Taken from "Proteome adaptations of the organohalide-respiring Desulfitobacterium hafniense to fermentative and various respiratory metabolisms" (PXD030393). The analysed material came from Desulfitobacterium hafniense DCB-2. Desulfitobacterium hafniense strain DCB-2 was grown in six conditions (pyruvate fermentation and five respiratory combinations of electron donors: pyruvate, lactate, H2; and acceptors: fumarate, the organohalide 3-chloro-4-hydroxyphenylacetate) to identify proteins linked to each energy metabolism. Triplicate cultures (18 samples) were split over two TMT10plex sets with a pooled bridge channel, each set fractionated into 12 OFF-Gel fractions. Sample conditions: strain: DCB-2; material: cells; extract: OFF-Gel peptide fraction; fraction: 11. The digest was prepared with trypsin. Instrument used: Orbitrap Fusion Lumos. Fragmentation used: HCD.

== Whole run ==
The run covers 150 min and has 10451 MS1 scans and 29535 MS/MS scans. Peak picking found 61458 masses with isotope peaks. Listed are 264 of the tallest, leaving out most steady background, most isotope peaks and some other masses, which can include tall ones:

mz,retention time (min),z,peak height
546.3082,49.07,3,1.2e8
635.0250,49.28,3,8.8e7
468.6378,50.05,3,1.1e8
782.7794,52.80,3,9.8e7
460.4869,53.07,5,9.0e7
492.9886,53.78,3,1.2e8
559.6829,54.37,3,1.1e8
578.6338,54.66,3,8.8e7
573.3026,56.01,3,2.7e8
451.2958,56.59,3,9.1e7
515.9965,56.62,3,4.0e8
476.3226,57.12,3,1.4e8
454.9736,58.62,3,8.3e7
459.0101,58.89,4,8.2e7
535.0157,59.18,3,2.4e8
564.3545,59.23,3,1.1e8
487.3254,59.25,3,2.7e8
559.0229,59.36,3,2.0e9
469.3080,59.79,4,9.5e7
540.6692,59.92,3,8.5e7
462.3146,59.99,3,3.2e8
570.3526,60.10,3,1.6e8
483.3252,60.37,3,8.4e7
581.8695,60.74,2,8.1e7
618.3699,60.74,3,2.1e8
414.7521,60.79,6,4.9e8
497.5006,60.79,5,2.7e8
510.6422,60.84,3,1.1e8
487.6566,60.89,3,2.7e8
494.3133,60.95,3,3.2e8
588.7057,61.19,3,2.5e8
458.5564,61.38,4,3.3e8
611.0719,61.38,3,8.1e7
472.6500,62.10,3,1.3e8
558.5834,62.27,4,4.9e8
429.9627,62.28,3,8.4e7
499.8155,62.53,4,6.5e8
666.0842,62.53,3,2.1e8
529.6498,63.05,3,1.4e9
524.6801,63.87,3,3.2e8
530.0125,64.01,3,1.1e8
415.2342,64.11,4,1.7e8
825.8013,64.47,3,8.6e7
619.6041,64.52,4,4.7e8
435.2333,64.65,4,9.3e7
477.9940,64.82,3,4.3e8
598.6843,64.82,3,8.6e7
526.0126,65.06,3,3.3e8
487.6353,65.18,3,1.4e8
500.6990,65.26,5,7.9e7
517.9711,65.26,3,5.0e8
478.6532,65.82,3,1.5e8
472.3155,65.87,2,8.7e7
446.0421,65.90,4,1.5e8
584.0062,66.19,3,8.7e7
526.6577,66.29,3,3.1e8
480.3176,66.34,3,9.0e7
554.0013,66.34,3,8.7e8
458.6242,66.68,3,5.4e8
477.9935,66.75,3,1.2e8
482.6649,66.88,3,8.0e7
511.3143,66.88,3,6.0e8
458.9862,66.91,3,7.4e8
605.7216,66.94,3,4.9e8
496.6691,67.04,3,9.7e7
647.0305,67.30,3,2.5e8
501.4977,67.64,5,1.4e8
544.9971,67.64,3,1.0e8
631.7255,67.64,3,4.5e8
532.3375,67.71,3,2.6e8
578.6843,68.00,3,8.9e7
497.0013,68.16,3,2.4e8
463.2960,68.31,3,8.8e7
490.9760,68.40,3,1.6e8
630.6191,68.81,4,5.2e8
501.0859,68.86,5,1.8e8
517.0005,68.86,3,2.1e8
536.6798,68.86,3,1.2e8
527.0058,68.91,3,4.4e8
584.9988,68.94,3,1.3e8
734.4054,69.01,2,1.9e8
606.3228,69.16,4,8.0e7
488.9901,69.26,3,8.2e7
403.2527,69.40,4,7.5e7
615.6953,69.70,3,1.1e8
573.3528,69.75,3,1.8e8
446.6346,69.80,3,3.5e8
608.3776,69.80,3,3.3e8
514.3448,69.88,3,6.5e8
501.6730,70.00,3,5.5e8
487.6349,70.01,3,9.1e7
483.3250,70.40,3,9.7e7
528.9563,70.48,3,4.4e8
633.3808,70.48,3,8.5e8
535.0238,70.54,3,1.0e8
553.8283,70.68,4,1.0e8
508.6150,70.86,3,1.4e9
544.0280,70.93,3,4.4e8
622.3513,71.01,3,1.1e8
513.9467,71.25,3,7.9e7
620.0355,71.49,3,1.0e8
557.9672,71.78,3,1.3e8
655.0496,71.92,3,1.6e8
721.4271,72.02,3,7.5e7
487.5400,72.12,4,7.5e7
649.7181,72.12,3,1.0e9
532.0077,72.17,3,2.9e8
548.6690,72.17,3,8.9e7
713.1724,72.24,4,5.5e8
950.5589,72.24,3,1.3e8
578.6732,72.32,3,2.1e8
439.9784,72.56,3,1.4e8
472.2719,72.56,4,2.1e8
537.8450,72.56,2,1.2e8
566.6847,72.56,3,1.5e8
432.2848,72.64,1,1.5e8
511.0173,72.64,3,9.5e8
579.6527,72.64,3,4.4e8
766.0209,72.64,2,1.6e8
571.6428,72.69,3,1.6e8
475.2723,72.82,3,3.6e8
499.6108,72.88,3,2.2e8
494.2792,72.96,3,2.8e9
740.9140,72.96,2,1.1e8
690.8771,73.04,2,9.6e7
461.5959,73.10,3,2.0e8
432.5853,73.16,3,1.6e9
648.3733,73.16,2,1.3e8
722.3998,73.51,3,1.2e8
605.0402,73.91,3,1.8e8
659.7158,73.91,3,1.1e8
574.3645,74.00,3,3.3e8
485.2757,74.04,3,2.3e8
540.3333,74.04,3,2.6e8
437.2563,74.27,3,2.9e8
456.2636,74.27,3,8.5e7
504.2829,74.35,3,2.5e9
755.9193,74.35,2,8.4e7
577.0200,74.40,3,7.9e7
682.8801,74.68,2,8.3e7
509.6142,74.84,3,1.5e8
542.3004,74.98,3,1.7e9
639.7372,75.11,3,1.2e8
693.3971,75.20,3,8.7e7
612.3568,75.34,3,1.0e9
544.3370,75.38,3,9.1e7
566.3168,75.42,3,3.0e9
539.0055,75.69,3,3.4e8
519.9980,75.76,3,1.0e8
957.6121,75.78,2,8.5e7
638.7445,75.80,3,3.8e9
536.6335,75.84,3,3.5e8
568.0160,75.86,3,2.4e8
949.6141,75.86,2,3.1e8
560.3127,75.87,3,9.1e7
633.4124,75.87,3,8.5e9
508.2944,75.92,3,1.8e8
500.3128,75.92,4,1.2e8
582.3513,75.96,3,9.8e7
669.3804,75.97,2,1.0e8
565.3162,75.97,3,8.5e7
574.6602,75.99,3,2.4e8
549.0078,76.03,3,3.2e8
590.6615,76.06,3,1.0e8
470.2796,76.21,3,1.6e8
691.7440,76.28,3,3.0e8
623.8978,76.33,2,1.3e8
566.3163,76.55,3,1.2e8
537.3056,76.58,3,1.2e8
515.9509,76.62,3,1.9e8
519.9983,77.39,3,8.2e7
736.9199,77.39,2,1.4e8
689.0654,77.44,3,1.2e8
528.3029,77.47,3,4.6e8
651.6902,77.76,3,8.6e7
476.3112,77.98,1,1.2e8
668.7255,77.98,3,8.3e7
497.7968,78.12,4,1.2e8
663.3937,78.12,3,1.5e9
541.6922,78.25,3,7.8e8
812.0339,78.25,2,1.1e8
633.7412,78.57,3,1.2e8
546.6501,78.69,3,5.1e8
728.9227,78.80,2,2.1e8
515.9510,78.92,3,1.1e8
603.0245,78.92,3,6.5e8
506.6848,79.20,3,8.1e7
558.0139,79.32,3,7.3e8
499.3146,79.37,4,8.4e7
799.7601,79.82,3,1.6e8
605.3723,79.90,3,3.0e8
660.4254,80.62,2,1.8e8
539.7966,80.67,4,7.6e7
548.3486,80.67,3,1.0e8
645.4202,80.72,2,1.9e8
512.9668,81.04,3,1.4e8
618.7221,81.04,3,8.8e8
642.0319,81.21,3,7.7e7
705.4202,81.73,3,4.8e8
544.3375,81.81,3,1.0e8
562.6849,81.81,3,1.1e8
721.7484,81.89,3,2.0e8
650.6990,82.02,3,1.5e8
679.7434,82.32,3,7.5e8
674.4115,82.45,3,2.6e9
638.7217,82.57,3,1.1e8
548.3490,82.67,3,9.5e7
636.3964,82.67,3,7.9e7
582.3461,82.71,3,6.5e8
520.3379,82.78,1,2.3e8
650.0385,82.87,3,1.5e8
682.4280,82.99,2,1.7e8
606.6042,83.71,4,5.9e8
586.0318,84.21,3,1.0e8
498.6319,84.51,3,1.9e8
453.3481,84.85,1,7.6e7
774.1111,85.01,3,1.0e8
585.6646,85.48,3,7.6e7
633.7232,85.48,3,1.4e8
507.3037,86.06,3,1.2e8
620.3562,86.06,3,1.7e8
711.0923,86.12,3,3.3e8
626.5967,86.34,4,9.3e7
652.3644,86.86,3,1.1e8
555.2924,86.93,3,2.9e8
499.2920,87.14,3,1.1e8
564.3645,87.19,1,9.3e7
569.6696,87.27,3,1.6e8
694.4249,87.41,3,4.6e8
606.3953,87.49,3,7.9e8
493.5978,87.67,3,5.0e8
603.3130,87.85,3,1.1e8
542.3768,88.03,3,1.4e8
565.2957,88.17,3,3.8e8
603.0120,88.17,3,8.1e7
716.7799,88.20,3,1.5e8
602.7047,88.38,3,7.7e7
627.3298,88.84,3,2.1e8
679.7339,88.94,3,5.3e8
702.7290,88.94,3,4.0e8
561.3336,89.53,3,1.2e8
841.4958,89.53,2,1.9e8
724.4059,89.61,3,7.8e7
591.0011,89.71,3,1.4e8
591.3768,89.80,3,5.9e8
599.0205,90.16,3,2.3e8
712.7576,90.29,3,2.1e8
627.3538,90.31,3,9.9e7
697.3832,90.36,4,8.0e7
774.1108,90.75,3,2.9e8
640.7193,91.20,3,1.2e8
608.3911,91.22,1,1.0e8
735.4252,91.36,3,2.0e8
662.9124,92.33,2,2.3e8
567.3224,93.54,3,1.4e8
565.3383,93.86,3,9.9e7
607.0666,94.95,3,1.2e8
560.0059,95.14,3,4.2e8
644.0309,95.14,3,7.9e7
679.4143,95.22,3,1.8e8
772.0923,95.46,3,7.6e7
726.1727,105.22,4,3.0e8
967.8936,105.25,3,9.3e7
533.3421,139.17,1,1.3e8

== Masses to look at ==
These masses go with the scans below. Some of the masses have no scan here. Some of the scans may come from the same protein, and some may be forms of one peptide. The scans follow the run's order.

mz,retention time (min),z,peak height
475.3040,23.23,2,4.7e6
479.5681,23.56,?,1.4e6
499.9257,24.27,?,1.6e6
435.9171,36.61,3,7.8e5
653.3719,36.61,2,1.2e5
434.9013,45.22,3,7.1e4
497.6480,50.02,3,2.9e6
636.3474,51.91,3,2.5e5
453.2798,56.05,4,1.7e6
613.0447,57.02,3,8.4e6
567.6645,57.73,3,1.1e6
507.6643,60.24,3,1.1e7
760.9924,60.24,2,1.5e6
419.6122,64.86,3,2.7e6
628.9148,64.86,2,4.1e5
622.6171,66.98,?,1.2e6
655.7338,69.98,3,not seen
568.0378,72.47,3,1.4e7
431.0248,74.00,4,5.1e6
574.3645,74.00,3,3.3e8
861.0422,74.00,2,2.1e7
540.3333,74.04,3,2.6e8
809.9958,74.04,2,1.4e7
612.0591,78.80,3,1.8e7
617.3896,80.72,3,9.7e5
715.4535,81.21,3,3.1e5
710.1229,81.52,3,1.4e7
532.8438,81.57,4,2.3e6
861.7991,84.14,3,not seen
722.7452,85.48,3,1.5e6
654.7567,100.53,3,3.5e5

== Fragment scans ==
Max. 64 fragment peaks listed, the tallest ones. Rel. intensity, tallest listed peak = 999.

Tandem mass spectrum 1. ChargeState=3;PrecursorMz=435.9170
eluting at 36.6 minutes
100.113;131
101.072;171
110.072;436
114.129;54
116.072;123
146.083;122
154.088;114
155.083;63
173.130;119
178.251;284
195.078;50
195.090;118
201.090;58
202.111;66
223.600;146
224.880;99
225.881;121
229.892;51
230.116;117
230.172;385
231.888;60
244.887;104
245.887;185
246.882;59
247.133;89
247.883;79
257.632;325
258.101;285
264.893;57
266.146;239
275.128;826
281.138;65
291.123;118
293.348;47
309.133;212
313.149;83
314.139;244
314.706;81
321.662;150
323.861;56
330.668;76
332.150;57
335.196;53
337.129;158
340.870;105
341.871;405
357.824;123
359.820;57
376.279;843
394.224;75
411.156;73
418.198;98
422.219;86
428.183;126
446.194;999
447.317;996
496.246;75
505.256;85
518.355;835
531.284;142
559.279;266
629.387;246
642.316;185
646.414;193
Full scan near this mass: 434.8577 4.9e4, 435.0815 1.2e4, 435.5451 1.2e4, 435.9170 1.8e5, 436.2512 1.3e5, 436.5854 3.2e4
Fragment assignments: y1 +K[TMT6plex] (376.279) | y2 +A (447.317) | y3 +A (518.355) | y4 +Q (646.414) | b2 +HH (275.128) | b3 +G (332.150) | b4 +N (446.194) | b4 2+ (223.600) | b5 +I (559.279) | b6 2+ +T (330.668) | y4-NH3 (629.387) | b3-H2O (314.139) | b4-H2O (428.183) | b6-H2O (642.316) | b6-H2O 2+ (321.662) | a2 (247.133) | a4 (418.198) | a5 (531.284) | int HG (195.090) | int TQ (230.116) | int HGN (309.133) | int HGNI (422.219) | imm Q (101.072) | imm H (110.072) | tag ion (230.172)
Call: HHGNITQAAK[TMT6plex] (0.99)

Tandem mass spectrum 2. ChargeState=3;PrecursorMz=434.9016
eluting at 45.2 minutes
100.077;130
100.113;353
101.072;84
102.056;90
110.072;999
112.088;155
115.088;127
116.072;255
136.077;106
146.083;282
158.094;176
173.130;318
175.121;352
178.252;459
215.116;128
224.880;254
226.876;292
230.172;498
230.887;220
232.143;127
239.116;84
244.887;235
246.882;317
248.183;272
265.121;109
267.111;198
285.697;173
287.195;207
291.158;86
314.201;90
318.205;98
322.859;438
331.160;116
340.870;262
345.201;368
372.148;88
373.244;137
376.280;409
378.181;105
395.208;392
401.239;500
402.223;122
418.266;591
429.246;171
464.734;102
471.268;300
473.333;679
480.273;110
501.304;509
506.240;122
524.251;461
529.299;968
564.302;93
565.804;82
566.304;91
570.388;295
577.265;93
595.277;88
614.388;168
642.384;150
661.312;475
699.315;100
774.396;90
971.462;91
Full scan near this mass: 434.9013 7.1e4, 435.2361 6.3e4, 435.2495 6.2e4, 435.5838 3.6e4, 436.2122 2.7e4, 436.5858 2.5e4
Fragment assignments: y1 +R (175.121) | y2 +G (232.143) | y3 +Y (395.208) | y4 +E (524.251) | y5 +H (661.312) | y5 2+ (331.160) | y6 +I (774.396) | b1 +[TMT6plex]-G (287.195) | b2 +N (401.239) | b3 +Q (529.299) | b4 +I (642.384) | y1-NH3 (158.094) | y2-NH3 (215.116) | y3-NH3 (378.181) | y4-H2O (506.240) | a2 (373.244) | a3 (501.304) | a4 (614.388) | imm Q (101.072) | imm E (102.056) | imm H (110.072) | imm R-NH3 (112.088) | imm Y (136.077) | tag ion (230.172)
Call: [TMT6plex]-GNQIHEYGR (0.99)

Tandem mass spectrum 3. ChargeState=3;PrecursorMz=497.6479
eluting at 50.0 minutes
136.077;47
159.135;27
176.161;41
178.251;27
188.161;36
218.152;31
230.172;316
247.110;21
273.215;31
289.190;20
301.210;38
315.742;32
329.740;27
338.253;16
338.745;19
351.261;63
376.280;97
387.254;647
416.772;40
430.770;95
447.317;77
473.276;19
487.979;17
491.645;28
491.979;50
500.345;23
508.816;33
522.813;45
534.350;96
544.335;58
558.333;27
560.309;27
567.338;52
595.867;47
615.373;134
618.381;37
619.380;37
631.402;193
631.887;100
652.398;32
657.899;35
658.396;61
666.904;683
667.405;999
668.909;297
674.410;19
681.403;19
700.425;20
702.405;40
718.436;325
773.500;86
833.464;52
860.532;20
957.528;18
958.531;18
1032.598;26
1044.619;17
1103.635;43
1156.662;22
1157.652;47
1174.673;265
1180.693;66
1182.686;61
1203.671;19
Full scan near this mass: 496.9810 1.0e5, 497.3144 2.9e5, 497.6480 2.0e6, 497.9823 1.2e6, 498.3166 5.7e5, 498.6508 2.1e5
Fragment assignments: y1 +K[TMT6plex] (376.280) | y2 +A (447.317) | y3 +S (534.350) | y4 +P (631.402) | y5 +S (718.436) | y6 +D (833.464) | y7 2+ +K[TMT6plex] (595.867) | b1 +[TMT6plex]-A (301.210) | b2 2+ +K[TMT6plex] (329.740) | b3 +D (773.500) | b3 2+ (387.254) | b4 +S (860.532) | b4 2+ (430.770) | b6 +PS (1044.619) | b6 2+ (522.813) | b7 2+ +A (558.333) | y5-H2O (700.425) | a1 (273.215) | precursor-H2O 3+ (491.645) | tag ion (230.172) | precursor-H2O 3+ iso1 (491.979)
Call: [TMT6plex]-AK[TMT6plex]DSPSAK[TMT6plex] (0.99)

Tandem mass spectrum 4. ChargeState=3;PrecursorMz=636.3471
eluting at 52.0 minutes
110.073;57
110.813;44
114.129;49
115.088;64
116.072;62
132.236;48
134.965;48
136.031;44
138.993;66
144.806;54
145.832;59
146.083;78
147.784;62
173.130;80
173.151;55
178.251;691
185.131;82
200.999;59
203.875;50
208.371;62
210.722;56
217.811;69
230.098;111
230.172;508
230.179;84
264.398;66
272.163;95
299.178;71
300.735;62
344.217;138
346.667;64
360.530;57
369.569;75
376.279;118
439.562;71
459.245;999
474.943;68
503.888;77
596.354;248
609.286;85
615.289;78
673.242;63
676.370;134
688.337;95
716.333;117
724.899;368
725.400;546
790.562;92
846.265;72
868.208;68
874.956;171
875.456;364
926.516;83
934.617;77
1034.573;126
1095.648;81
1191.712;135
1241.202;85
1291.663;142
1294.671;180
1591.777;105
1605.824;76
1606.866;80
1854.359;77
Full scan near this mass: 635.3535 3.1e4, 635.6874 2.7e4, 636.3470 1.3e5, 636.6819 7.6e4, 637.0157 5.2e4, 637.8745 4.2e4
Fragment assignments: y1 +K[TMT6plex] (376.279) | y3 +GK[TMT6plex] (790.562) | y5 +GS (934.617) | y7 +PC[Carbamidomethyl] (1191.712) | y7 2+ (596.354) | y8 2+ +C[Carbamidomethyl] (676.370) | y9 2+ +P (724.899) | b1 +[TMT6plex]-N (344.217) | b2 +D (459.245) | b4 +PC[Carbamidomethyl] (716.333) | a4 (688.337) | tag ion (230.172) | y9 2+ iso1 (725.400)
Call: [TMT6plex]-NDPC[Carbamidomethyl]PC[Carbamidomethyl]GSGK[TMT6plex]K[TMT6plex] (0.95)

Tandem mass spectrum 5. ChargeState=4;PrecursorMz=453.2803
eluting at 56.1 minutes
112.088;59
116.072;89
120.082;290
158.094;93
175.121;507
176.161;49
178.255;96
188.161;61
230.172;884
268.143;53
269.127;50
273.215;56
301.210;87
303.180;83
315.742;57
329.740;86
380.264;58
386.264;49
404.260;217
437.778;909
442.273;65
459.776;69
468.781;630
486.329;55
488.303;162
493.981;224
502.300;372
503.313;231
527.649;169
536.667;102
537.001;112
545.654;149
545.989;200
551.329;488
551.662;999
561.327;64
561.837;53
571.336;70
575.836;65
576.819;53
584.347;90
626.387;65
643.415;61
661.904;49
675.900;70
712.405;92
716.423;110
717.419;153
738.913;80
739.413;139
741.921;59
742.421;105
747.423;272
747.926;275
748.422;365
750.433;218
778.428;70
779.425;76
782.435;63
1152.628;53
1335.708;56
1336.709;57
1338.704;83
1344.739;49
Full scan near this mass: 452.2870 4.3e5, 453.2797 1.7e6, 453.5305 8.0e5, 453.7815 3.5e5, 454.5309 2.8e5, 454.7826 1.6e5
Fragment assignments: y1 +R (175.121) | y2 +Q (303.180) | y4 2+ +FK[TMT6plex] (404.260) | y5 2+ +E (468.781) | y7 +TD (1152.628) | y7 2+ (576.819) | b1 +[TMT6plex]-A (301.210) | b2 2+ +K[TMT6plex] (329.740) | b3 2+ +T (380.264) | b4 2+ +D (437.778) | b5 2+ +E (502.300) | b6 2+ +F (575.836) | b7 3+ +K[TMT6plex] (503.313) | y1-NH3 (158.094) | y3-NH3 (643.415) | y5-H2O 2+ (459.776) | a1 (273.215) | imm R-NH3 (112.088) | imm F (120.082) | tag ion (230.172)
Call: [TMT6plex]-AK[TMT6plex]TDEFK[TMT6plex]QR (0.99)

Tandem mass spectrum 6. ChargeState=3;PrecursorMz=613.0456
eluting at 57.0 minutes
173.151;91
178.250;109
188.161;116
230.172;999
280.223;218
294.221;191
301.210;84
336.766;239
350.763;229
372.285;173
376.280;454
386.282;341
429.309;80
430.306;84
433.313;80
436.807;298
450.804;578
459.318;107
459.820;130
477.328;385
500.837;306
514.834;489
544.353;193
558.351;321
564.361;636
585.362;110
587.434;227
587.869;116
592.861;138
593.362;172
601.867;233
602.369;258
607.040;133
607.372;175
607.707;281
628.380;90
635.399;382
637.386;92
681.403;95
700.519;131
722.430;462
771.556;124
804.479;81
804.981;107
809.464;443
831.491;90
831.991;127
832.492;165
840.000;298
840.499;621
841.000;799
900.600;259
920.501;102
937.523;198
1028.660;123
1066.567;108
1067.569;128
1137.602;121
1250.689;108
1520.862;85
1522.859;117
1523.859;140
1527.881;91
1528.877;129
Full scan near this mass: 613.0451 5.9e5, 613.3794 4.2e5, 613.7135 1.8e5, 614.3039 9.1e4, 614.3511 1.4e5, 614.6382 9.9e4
Fragment assignments: y1 +K[TMT6plex] (376.280) | y2 +T (477.328) | y3 +S (564.361) | y4 +A (635.399) | y5 +S (722.430) | y6 +S (809.464) | y7 +Q (937.523) | y8 +E (1066.567) | y9 +A (1137.602) | y10 +L (1250.689) | b1 +[TMT6plex]-K[TMT6plex] (587.434) | b1 2+ (294.221) | b2 +L (700.519) | b2 2+ (350.763) | b3 +A (771.556) | b3 2+ (386.282) | b4 +E (900.600) | b4 2+ (450.804) | b5 +Q (1028.660) | b5 2+ (514.834) | b6 2+ +S (558.351) | b7 2+ +S (601.867) | b8 2+ +A (637.386) | y2-H2O (459.318) | y7-NH3 (920.501) | b7-H2O 2+ (592.861) | b8-H2O 2+ (628.380) | precursor-H2O 3+ (607.040) | precursor-NH3 3+ (607.372) | tag ion (230.172) | b7-H2O 2+ iso1 (593.362) | b7 2+ iso1 (602.369) | precursor-NH3 3+ iso1 (607.707) | y8 iso1 (1067.569)
Call: [TMT6plex]-K[TMT6plex]LAEQSSASTK[TMT6plex] (0.99)

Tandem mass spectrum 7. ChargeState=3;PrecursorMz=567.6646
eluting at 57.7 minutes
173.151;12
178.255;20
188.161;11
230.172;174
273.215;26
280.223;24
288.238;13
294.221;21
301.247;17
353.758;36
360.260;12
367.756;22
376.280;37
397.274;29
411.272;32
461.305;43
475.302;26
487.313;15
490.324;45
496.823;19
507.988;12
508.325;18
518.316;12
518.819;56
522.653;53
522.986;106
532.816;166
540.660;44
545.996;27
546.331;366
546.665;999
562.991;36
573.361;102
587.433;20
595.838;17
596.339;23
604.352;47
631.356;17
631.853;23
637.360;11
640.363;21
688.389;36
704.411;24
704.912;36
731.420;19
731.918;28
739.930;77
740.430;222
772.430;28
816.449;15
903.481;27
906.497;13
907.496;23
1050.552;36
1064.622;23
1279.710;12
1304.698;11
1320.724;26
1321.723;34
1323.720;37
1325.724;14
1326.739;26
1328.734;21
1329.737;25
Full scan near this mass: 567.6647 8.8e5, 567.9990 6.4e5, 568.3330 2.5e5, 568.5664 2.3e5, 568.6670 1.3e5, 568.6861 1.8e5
Fragment assignments: y1 +K[TMT6plex] (376.280) | y2 +N (490.324) | y3 +M[Oxidation] (637.360) | b1 +[TMT6plex]-K[TMT6plex] (587.433) | b1 2+ (294.221) | b2 2+ +F (367.756) | b3 2+ +S (411.272) | b4 2+ +Q (475.302) | b5 +D (1064.622) | b5 2+ (532.816) | y3-CH4SO (573.361) | y4-CH4SO (688.389) | y5-CH4SO (816.449) | y6-CH4SO (903.481) | y7-CH4SO (1050.552) | precursor-CH4SO 3+ (546.331) | tag ion (230.172)
Call: [TMT6plex]-K[TMT6plex]FSQDM[Oxidation]NK[TMT6plex] (0.90)

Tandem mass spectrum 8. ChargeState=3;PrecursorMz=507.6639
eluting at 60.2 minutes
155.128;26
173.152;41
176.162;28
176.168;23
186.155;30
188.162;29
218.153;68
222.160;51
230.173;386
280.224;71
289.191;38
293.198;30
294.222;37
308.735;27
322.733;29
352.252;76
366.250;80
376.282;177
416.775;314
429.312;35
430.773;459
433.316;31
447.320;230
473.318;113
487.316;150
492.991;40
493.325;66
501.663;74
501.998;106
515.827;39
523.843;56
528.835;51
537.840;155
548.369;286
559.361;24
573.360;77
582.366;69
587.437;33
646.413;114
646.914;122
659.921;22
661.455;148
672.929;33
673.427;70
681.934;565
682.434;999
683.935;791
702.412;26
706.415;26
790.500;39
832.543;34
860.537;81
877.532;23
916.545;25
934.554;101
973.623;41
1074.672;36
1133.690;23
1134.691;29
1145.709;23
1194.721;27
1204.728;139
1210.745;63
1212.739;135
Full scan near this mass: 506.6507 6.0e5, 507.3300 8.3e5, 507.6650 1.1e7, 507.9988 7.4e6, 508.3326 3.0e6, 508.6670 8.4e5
Fragment assignments: y1 +K[TMT6plex] (376.282) | y2 +A (447.320) | y3 +T (548.369) | y4 +L (661.455) | y5 +E (790.500) | y6 +S (877.532) | y7 +G (934.554) | b1 +[TMT6plex]-K[TMT6plex] (587.437) | b1 2+ (294.222) | b2 2+ +G (322.733) | b3 2+ +S (366.250) | b4 +E (860.537) | b4 2+ (430.773) | b5 +L (973.623) | b5 2+ (487.316) | b6 +T (1074.672) | b6 2+ (537.840) | b7 +A (1145.709) | b7 2+ (573.360) | y2-H2O (429.312) | y7-H2O (916.545) | b6-H2O 2+ (528.835) | a4 (832.543) | precursor-H2O 3+ (501.663) | tag ion (230.173) | precursor-H2O 3+ iso1 (501.998)
Call: [TMT6plex]-K[TMT6plex]GSELTAK[TMT6plex] (0.99)

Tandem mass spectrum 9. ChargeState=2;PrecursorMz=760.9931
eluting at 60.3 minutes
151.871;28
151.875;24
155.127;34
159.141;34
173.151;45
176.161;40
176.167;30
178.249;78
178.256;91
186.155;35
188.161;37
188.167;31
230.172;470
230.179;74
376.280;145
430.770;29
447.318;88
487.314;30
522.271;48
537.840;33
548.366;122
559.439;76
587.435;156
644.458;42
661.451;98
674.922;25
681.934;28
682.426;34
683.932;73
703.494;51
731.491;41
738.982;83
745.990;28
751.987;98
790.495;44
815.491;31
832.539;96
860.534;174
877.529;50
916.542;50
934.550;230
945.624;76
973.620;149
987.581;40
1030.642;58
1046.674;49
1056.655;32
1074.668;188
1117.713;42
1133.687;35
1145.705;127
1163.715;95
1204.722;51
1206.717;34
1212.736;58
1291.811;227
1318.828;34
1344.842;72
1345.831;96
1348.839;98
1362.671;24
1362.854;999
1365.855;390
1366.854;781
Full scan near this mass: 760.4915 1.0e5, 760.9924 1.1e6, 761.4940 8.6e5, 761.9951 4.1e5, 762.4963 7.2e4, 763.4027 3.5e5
Same neutral mass as scan 8, in a different charge state and at about the same time. Shared peaks include that scan's b7, y1, y2, y3, y4, y5, y6 and y7.
Fragment assignments: y1 +K[TMT6plex] (376.280) | y2 +A (447.318) | y3 +T (548.366) | y4 +L (661.451) | y5 +E (790.495) | y6 +S (877.529) | y7 +G (934.550) | b1 +[TMT6plex]-K[TMT6plex] (587.435) | b2 +G (644.458) | b3 +S (731.491) | b4 +E (860.534) | b4 2+ (430.770) | b5 +L (973.620) | b5 2+ (487.314) | b6 +T (1074.668) | b6 2+ (537.840) | b7 +A (1145.705) | y7-H2O (916.542) | b6-H2O (1056.655) | a1 (559.439) | a3 (703.494) | a4 (832.539) | a5 (945.624) | a6 (1046.674) | a7 (1117.713) | precursor-H2O 2+ (751.987) | tag ion (230.172)
Call: [TMT6plex]-K[TMT6plex]GSELTAK[TMT6plex] (0.99)

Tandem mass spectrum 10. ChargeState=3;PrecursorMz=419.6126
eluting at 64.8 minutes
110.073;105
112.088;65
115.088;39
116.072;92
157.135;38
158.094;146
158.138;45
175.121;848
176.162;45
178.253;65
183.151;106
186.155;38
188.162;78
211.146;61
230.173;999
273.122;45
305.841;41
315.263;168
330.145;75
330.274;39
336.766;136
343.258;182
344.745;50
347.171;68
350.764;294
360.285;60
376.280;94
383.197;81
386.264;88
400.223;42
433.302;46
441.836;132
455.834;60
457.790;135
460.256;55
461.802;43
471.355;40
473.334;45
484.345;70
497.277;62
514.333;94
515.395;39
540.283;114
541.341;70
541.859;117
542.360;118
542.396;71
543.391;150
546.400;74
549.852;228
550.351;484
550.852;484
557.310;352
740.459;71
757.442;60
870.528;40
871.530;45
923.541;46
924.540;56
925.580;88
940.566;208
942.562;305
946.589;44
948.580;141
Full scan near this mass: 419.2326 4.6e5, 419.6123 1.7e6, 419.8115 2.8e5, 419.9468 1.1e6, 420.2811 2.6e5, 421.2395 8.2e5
Fragment assignments: y1 +R (175.121) | y3 +GD (347.171) | y4 +L (460.256) | y5 +P (557.310) | y6 2+ +K[TMT6plex] (457.790) | b1 +[TMT6plex]-I (343.258) | b2 2+ +K[TMT6plex] (350.764) | b4 2+ +PL (455.834) | b5 2+ +G (484.345) | b6 2+ +D (541.859) | y1-NH3 (158.094) | y2-NH3 (273.122) | y3-NH3 (330.145) | y5-NH3 (540.283) | a1 (315.263) | int PLGD (383.197) | imm R-NH3 (112.088) | tag ion (230.173) | b6 2+ iso1 (542.360)
Call: [TMT6plex]-IK[TMT6plex]PLGDR (0.99)

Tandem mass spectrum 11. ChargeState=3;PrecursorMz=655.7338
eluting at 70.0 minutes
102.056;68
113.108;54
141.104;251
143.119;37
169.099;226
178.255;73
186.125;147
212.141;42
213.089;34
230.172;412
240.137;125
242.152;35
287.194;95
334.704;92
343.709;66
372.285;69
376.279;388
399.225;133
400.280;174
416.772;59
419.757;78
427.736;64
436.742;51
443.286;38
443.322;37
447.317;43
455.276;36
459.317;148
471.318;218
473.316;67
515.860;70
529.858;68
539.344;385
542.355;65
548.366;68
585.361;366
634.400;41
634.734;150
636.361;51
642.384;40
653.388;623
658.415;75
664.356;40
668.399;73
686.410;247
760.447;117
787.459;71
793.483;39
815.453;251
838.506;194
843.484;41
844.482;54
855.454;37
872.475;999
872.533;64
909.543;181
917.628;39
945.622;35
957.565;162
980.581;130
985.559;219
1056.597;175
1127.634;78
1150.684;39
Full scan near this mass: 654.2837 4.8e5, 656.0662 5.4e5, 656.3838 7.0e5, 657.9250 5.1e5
Fragment assignments: y1 +K[TMT6plex] (376.279) | y2 +A (447.317) | y3 +T (548.366) | y5 +PD (760.447) | b4 2+ (416.772) | b5 +I (945.622) | b5 2+ (473.316) | b6 2+ +I (529.858) | y6-CH4SO (843.484) | a5 (917.628) | precursor-CH4SO 3+ (634.400) | tag ion (230.172)
Call: [TMT6plex]-TK[TMT6plex]SGIIM[Oxidation]PDTAK[TMT6plex] (0.90)

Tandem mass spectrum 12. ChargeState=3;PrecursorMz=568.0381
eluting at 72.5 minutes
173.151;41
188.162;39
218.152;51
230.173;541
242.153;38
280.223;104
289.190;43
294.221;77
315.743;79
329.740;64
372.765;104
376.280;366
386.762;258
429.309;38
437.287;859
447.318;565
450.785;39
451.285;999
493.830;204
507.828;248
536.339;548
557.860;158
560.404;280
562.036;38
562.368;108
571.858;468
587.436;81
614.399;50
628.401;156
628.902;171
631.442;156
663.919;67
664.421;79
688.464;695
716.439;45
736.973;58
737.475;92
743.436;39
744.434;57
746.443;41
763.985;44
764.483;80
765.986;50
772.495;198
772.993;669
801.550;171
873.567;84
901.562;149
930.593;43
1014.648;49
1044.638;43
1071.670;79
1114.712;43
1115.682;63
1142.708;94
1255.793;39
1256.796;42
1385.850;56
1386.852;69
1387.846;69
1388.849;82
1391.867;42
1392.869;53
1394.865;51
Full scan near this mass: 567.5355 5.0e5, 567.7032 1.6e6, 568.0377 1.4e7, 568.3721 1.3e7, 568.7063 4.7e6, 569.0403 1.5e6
Fragment assignments: y1 +K[TMT6plex] (376.280) | y2 +A (447.318) | y3 +L (560.404) | y4 +A (631.442) | y5 +G (688.464) | y6 +I (801.550) | y7 +E (930.593) | y8 +N (1044.638) | y9 +A (1115.682) | b1 +[TMT6plex]-K[TMT6plex] (587.436) | b1 2+ (294.221) | b2 2+ +A (329.740) | b3 2+ +N (386.762) | b4 +E (901.562) | b4 2+ (451.285) | b5 +I (1014.648) | b5 2+ (507.828) | b6 +G (1071.670) | b6 2+ (536.339) | b7 +A (1142.708) | b7 2+ (571.858) | b8 +L (1255.793) | b8 2+ (628.401) | b9 2+ +A (663.919) | y2-H2O (429.309) | a4 (873.567) | a7 (1114.712) | precursor-H2O 3+ (562.036) | precursor-NH3 3+ (562.368) | int IGA (242.153) | tag ion (230.173) | b8 2+ iso1 (628.902) | b9 2+ iso1 (664.421) | b8 iso1 (1256.796)
Call: [TMT6plex]-K[TMT6plex]ANEIGALAK[TMT6plex] (0.99)

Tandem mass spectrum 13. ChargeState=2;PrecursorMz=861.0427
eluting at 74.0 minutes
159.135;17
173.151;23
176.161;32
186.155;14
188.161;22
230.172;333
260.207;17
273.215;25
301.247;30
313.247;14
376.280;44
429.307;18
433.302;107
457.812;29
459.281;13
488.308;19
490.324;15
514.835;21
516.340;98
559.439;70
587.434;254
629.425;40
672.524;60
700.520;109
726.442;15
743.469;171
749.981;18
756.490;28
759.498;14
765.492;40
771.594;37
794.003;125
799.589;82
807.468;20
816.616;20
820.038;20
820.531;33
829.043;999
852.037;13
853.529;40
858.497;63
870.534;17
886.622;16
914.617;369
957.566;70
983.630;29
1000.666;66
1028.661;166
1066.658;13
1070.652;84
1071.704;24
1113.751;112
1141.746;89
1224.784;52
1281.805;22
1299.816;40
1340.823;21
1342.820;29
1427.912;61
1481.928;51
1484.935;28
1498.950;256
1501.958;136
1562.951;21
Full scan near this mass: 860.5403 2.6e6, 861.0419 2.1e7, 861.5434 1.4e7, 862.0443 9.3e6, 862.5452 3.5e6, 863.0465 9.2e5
Fragment assignments: y1 +K[TMT6plex] (376.280) | y2 +G (433.302) | y5 +NLM[Oxidation] (807.468) | b1 +[TMT6plex]-K[TMT6plex] (587.434) | b2 +I (700.520) | b3 +V (799.589) | b4 +D (914.617) | b4 2+ (457.812) | b5 +N (1028.661) | b5 2+ (514.835) | b6 +L (1141.746) | y3-CH4SO (516.340) | y4-CH4SO (629.425) | y5-CH4SO (743.469) | y6-CH4SO (858.497) | y7-CH4SO (957.566) | y8-CH4SO (1070.652) | b7-CH4SO (1224.784) | b8-CH4SO (1281.805) | a1 (559.439) | a2 (672.524) | a3 (771.594) | a4 (886.622) | a5 (1000.666) | a6 (1113.751) | precursor-CH4SO 2+ (829.043) | precursor-H2O 2+ (852.037) | tag ion (230.172)
Call: [TMT6plex]-K[TMT6plex]IVDNLM[Oxidation]GK[TMT6plex] (0.99)

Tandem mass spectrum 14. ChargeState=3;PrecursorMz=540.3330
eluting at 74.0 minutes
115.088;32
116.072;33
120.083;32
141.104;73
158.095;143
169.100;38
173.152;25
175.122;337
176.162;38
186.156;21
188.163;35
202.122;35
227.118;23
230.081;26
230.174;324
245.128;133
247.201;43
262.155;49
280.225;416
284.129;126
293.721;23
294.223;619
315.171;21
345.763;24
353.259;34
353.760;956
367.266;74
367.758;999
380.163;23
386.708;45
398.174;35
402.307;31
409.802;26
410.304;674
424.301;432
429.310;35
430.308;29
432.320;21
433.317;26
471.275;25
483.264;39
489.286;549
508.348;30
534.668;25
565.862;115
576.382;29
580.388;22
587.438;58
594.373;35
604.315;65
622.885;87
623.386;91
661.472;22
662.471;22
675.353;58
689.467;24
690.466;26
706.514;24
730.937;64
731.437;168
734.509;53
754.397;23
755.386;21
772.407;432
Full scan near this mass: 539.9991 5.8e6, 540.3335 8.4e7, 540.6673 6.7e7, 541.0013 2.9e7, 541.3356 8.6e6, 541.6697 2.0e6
Fragment assignments: y1 +R (175.122) | y2 +S (262.155) | y5 +GGI (489.286) | y6 +D (604.315) | y7 +A (675.353) | y8 +P (772.407) | y8 2+ (386.708) | b1 +[TMT6plex]-K[TMT6plex] (587.438) | b1 2+ (294.223) | b2 +F (734.509) | b2 2+ (367.758) | b3 2+ +I (424.301) | b5 2+ +PA (508.348) | b6 2+ +D (565.862) | b7 2+ +G (594.373) | b8 2+ +G (622.885) | y1-NH3 (158.095) | y2-NH3 (245.128) | y5-H2O (471.275) | y8-H2O (754.397) | y8-NH3 (755.386) | a2 (706.514) | int PA-CO (141.104) | int PA (169.100) | int DGG (230.081) | int PAD (284.129) | int GGIS (315.171) | int PADGG (398.174) | imm F (120.083) | tag ion (230.174) | b8 2+ iso1 (623.386)
Call: [TMT6plex]-K[TMT6plex]FIPADGGISR (0.99)

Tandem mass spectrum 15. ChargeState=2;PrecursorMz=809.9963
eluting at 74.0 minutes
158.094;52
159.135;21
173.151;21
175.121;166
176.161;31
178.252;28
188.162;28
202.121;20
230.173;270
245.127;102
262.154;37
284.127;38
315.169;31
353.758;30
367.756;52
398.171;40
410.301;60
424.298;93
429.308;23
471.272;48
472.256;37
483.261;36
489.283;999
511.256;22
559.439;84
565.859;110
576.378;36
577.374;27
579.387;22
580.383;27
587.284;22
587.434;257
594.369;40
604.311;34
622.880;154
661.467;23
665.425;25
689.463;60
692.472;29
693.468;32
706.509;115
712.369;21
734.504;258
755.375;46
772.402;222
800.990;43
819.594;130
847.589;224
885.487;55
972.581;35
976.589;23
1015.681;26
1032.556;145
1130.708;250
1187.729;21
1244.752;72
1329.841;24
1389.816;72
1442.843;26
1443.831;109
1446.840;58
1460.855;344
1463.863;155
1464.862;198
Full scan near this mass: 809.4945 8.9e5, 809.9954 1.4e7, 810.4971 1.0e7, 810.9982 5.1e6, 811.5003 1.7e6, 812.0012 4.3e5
Same neutral mass as scan 14, in a different charge state and at about the same time. The peaks in common include scan 14's b6 2+, b7 2+, b8 2+, y1, y2, y5, y6 and y8.
Fragment assignments: y1 +R (175.121) | y2 +S (262.154) | y5 +GGI (489.283) | y6 +D (604.311) | y8 +PA (772.402) | y9 +I (885.487) | y10 +F (1032.556) | b1 +[TMT6plex]-K[TMT6plex] (587.434) | b2 +F (734.504) | b3 +I (847.589) | b5 +PA (1015.681) | b6 +D (1130.708) | b6 2+ (565.859) | b7 +G (1187.729) | b7 2+ (594.369) | b8 +G (1244.752) | b8 2+ (622.880) | y1-NH3 (158.094) | y2-NH3 (245.127) | y5-H2O (471.272) | y5-NH3 (472.256) | y6-NH3 (587.284) | y8-NH3 (755.375) | a1 (559.439) | a2 (706.509) | a3 (819.594) | precursor-H2O 2+ (800.990) | int PAD (284.127) | int GGIS (315.169) | int PADGG (398.171) | int PADGGI (511.256) | tag ion (230.173)
Call: [TMT6plex]-K[TMT6plex]FIPADGGISR (0.99)

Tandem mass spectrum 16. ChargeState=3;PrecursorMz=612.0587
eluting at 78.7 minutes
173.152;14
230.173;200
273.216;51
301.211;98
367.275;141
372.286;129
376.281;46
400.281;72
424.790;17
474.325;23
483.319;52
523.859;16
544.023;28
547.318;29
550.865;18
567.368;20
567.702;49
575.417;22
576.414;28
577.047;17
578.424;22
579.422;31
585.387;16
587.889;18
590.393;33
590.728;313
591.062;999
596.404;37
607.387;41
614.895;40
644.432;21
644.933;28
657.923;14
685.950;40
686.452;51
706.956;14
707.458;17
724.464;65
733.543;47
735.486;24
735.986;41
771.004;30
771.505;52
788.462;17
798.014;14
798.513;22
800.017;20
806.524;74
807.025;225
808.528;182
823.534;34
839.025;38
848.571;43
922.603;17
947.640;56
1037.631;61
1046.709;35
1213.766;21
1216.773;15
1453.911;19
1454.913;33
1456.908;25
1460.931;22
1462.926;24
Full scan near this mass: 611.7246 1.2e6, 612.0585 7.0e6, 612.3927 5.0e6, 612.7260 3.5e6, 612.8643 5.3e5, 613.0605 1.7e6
Fragment assignments: y1 +K[TMT6plex] (376.281) | y2 +K[TMT6plex] (733.543) | y2 2+ (367.275) | y3 +D (848.571) | y3 2+ (424.790) | y4 +V (947.640) | y4 2+ (474.325) | y5 +V (1046.709) | y5 2+ (523.859) | y6 2+ +Q (587.889) | y7 2+ +L (644.432) | b1 +[TMT6plex]-A (301.211) | b2 +V (400.281) | b3 +M[Oxidation] (547.318) | b5 +LQ (788.462) | b3-CH4SO (483.319) | b4-CH4SO (596.404) | b5-CH4SO (724.464) | b6-CH4SO (823.534) | b7-CH4SO (922.603) | b8-CH4SO (1037.631) | a1 (273.216) | a2 (372.286) | precursor-CH4SO 3+ (590.728) | tag ion (230.173) | y7 2+ iso1 (644.933)
Call: [TMT6plex]-AVM[Oxidation]LQVVDK[TMT6plex]K[TMT6plex] (0.99)

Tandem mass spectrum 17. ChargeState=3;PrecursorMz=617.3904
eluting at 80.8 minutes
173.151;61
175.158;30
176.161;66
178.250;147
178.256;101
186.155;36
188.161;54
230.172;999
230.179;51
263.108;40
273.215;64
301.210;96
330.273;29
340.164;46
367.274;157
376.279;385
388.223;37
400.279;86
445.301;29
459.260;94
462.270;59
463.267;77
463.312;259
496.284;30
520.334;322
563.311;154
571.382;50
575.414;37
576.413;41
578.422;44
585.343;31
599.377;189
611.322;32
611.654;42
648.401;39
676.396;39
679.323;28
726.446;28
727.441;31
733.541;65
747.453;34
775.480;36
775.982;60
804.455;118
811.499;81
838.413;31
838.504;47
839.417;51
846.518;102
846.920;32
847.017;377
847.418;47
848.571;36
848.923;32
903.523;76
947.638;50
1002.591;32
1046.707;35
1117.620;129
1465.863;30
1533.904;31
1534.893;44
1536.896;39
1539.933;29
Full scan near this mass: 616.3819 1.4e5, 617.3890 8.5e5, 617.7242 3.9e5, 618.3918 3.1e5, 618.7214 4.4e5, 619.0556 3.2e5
Compared with scan 16, the neutral mass is about 16.00 Da heavier. Recurring here: that scan's b1, b2, y1, y2, y2 2+, y3, y4 and y5. Moved by the same mass: scan 16's b3 to 563.311, b5 to 804.455.
Fragment assignments: y1 +K[TMT6plex] (376.279) | y2 +K[TMT6plex] (733.541) | y2 2+ (367.274) | y3 +D (848.571) | y4 +V (947.638) | y5 +V (1046.707) | y9 2+ (775.480) | b1 +[TMT6plex]-A (301.210) | b2 +V (400.279) | b3 +M[Dioxidation] (563.311) | b4 +L (676.396) | b5 +Q (804.455) | b6 +V (903.523) | b7 +V (1002.591) | b8 +D (1117.620) | a1 (273.215) | a4 (648.401) | tag ion (230.172) | y9 2+ iso1 (775.982)
Call: [TMT6plex]-AVM[Dioxidation]LQVVDK[TMT6plex]K[TMT6plex] (0.90)

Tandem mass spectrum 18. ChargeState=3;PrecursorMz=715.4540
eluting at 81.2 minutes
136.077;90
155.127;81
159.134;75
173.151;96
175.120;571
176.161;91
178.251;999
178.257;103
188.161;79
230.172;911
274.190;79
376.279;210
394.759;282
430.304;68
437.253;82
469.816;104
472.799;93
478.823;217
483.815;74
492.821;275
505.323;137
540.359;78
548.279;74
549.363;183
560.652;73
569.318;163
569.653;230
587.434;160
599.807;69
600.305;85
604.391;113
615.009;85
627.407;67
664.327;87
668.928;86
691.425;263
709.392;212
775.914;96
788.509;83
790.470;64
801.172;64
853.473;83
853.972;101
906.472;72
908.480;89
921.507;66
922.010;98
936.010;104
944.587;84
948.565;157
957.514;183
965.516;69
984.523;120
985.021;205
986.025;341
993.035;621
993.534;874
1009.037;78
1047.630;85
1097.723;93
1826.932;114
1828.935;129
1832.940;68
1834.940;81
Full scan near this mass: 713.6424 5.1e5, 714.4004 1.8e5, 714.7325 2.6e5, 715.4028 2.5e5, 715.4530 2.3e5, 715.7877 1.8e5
Fragment assignments: nothing assigned
Call: no peptide assigned

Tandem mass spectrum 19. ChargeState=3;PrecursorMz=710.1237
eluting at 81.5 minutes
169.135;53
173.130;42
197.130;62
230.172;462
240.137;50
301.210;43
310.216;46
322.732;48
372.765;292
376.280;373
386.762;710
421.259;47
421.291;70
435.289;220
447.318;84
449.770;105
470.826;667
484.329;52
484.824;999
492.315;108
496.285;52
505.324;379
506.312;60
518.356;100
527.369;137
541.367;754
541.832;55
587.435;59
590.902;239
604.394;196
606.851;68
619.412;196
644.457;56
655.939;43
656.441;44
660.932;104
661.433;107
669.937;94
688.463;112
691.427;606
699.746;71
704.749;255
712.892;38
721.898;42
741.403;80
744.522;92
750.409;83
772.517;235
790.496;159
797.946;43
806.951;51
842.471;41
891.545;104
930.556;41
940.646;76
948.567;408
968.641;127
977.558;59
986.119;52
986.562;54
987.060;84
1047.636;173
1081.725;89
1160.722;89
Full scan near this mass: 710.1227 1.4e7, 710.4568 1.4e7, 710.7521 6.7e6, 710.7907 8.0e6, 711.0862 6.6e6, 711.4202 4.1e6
Fragment assignments: y1 +K[TMT6plex] (376.280) | y2 +E (505.324) | y3 +V (604.394) | y4 +S (691.427) | y5 +V (790.496) | y6 +T (891.545) | y7 +G (948.567) | y8 +V (1047.636) | y9 +L (1160.722) | b1 +[TMT6plex]-K[TMT6plex] (587.435) | b2 +G (644.457) | b2 2+ (322.732) | b3 +Q (772.517) | b3 2+ (386.762) | b4 2+ +P (435.289) | b5 +V (968.641) | b5 2+ (484.824) | b6 +L (1081.725) | b6 2+ (541.367) | b7 2+ +V (590.902) | b8 2+ +G (619.412) | b9 2+ +T (669.937) | y7-H2O (930.556) | b9-H2O 2+ (660.932) | a3 (744.522) | a5 (940.646) | int PV-CO (169.135) | int PV (197.130) | int PVL (310.216) | tag ion (230.172) | b9-H2O 2+ iso1 (661.433)
Call: [TMT6plex]-K[TMT6plex]GQPVLVGTVSVEK[TMT6plex] (0.99)

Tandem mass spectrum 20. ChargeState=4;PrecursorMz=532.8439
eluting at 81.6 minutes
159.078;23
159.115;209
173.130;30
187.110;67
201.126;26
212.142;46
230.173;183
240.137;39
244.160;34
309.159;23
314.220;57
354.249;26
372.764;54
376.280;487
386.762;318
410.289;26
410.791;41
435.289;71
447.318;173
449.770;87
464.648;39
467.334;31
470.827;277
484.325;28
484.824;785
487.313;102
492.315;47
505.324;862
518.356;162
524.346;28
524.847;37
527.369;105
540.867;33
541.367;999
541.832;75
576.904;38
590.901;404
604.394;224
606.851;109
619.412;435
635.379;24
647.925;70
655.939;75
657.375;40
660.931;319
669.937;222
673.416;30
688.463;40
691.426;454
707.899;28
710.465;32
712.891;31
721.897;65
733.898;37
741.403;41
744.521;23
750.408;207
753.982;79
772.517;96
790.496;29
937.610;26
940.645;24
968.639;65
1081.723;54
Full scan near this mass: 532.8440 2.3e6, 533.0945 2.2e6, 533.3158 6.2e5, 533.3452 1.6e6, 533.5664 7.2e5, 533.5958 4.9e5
Same neutral mass as scan 19, in a different charge state and at about the same time. Shared peaks include that scan's b7 2+, b8 2+, b9 2+, y1, y2, y3, y4 and y5.
Fragment assignments: y1 +K[TMT6plex] (376.280) | y2 +E (505.324) | y3 +V (604.394) | y4 +S (691.426) | y5 +V (790.496) | b3 +[TMT6plex]-K[TMT6plex]GQ (772.517) | b3 2+ (386.762) | b4 2+ +P (435.289) | b5 +V (968.639) | b5 2+ (484.824) | b6 +L (1081.723) | b6 2+ (541.367) | b7 2+ +V (590.901) | b8 2+ +G (619.412) | b9 2+ +T (669.937) | y2-H2O (487.313) | y2-H2O 2+ (244.160) | y4-H2O (673.416) | b2-NH3 2+ (314.220) | b9-H2O 2+ (660.931) | b10-H2O 2+ (710.465) | b11-H2O 2+ (753.982) | a3 (744.521) | a5 (940.645) | int GT (159.078) | int VS-CO (159.115) | int TV-CO (173.130) | int VS (187.110) | int TV (201.126) | tag ion (230.173)
Call: [TMT6plex]-K[TMT6plex]GQPVLVGTVSVEK[TMT6plex] (0.99)

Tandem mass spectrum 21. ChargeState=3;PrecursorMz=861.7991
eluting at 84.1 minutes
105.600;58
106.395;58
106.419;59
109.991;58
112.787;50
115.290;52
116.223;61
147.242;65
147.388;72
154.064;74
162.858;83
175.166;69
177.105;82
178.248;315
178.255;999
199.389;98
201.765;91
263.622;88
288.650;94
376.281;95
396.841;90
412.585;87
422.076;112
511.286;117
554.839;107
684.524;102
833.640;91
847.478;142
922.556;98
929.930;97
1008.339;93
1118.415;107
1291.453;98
Fragment assignments: nothing assigned
Call: unassigned

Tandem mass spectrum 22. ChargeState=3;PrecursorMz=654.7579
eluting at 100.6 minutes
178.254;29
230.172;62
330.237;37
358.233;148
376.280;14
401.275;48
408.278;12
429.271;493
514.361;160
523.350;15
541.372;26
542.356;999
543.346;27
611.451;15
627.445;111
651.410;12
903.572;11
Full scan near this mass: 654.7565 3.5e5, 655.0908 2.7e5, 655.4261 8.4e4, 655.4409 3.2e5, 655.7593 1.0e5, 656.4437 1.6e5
Fragment assignments: y1 +K[TMT6plex] (376.280) | y2 +F (523.350) | y3 +Q (651.410) | b3 2+ +[TMT6plex]-LK[TMT6plex]D (408.278) | b6 2+ +GVN (543.346) | tag ion (230.172)
Call: [TMT6plex]-LK[TMT6plex]DGVNLLQFK[TMT6plex] (0.90)

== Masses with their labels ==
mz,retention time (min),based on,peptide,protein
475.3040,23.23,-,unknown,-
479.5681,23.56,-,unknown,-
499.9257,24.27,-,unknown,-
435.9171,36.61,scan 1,HHGNITQAAK[TMT6plex],Stage 0 sporulation protein A homolog (B8FZI3)
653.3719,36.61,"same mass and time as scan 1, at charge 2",HHGNITQAAK[TMT6plex],Stage 0 sporulation protein A homolog (B8FZI3)
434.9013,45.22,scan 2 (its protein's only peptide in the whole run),[TMT6plex]-GNQIHEYGR,Metal dependent phosphohydrolase (B8G2K4) (rests on one peptide)
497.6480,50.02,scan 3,[TMT6plex]-AK[TMT6plex]DSPSAK[TMT6plex],CO-methylating acetyl-CoA synthase (B8FXA2)
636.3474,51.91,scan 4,[TMT6plex]-NDPC[Carbamidomethyl]PC[Carbamidomethyl]GSGK[TMT6plex]K[TMT6plex],secA
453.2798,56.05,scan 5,[TMT6plex]-AK[TMT6plex]TDEFK[TMT6plex]QR,secA
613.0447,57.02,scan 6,[TMT6plex]-K[TMT6plex]LAEQSSASTK[TMT6plex],Methyl-accepting chemotaxis sensory transducer (B8FWP6)
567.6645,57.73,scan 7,[TMT6plex]-K[TMT6plex]FSQDM[Oxidation]NK[TMT6plex],Stage 0 sporulation protein A homolog (B8FZI3)
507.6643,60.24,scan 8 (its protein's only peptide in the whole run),[TMT6plex]-K[TMT6plex]GSELTAK[TMT6plex],Extracellular solute-binding protein family 3 (B8FT93) (rests on one peptide)
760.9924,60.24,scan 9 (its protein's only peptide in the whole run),[TMT6plex]-K[TMT6plex]GSELTAK[TMT6plex],Extracellular solute-binding protein family 3 (B8FT93) (rests on one peptide)
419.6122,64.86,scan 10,[TMT6plex]-IK[TMT6plex]PLGDR,groES
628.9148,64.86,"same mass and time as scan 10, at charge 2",[TMT6plex]-IK[TMT6plex]PLGDR,groES
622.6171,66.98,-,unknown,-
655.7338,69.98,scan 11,[TMT6plex]-TK[TMT6plex]SGIIM[Oxidation]PDTAK[TMT6plex],groES
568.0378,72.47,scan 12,[TMT6plex]-K[TMT6plex]ANEIGALAK[TMT6plex],Methyl-accepting chemotaxis sensory transducer (B8FWP6)
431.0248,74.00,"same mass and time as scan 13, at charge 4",[TMT6plex]-K[TMT6plex]IVDNLM[Oxidation]GK[TMT6plex],CO-methylating acetyl-CoA synthase (B8FXA2)
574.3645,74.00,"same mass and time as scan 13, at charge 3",[TMT6plex]-K[TMT6plex]IVDNLM[Oxidation]GK[TMT6plex],CO-methylating acetyl-CoA synthase (B8FXA2)
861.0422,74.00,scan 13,[TMT6plex]-K[TMT6plex]IVDNLM[Oxidation]GK[TMT6plex],CO-methylating acetyl-CoA synthase (B8FXA2)
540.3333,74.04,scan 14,[TMT6plex]-K[TMT6plex]FIPADGGISR,CO-methylating acetyl-CoA synthase (B8FXA2)
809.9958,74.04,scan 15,[TMT6plex]-K[TMT6plex]FIPADGGISR,CO-methylating acetyl-CoA synthase (B8FXA2)
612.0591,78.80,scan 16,[TMT6plex]-AVM[Oxidation]LQVVDK[TMT6plex]K[TMT6plex],secA
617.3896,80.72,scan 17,[TMT6plex]-AVM[Dioxidation]LQVVDK[TMT6plex]K[TMT6plex],secA
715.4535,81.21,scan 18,unknown,-
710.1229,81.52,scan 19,[TMT6plex]-K[TMT6plex]GQPVLVGTVSVEK[TMT6plex],secA
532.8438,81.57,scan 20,[TMT6plex]-K[TMT6plex]GQPVLVGTVSVEK[TMT6plex],secA
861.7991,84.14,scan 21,unknown,-
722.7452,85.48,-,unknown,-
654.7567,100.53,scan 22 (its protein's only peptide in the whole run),[TMT6plex]-LK[TMT6plex]DGVNLLQFK[TMT6plex],Heme chaperone HemW (B8FUP1) (rests on one peptide)

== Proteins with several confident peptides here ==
- Scans 1 and 7: 2 peptides of Stage 0 sporulation protein A homolog (Dhaf_0198, B8FZI3). These scans cover residues 333-340 and 432-441 of its 461 residues.
- Scans 3, 13, 14 and 15: 3 peptides of CO-methylating acetyl-CoA synthase (Dhaf_2797, B8FXA2). These scans cover residues 160-176 and 653-663 of its 726 residues.
- Scans 4, 5, 16, 17, 19 and 20: 4 peptides of Protein translocase subunit SecA (secA, Q24MT3). These scans cover residues 42-50, 427-440, 713-722 and 815-825 of its 834 residues.
- Scans 6 and 12: 2 peptides of Methyl-accepting chemotaxis sensory transducer (Dhaf_4543, B8FWP6). These scans cover residues 335-344 and 523-533 of its 663 residues.
- Scans 10 and 11: 2 peptides of Co-chaperonin GroES (groES, B8FNT6). These scans cover residues 3-9 and 21-32 of its 94 residues.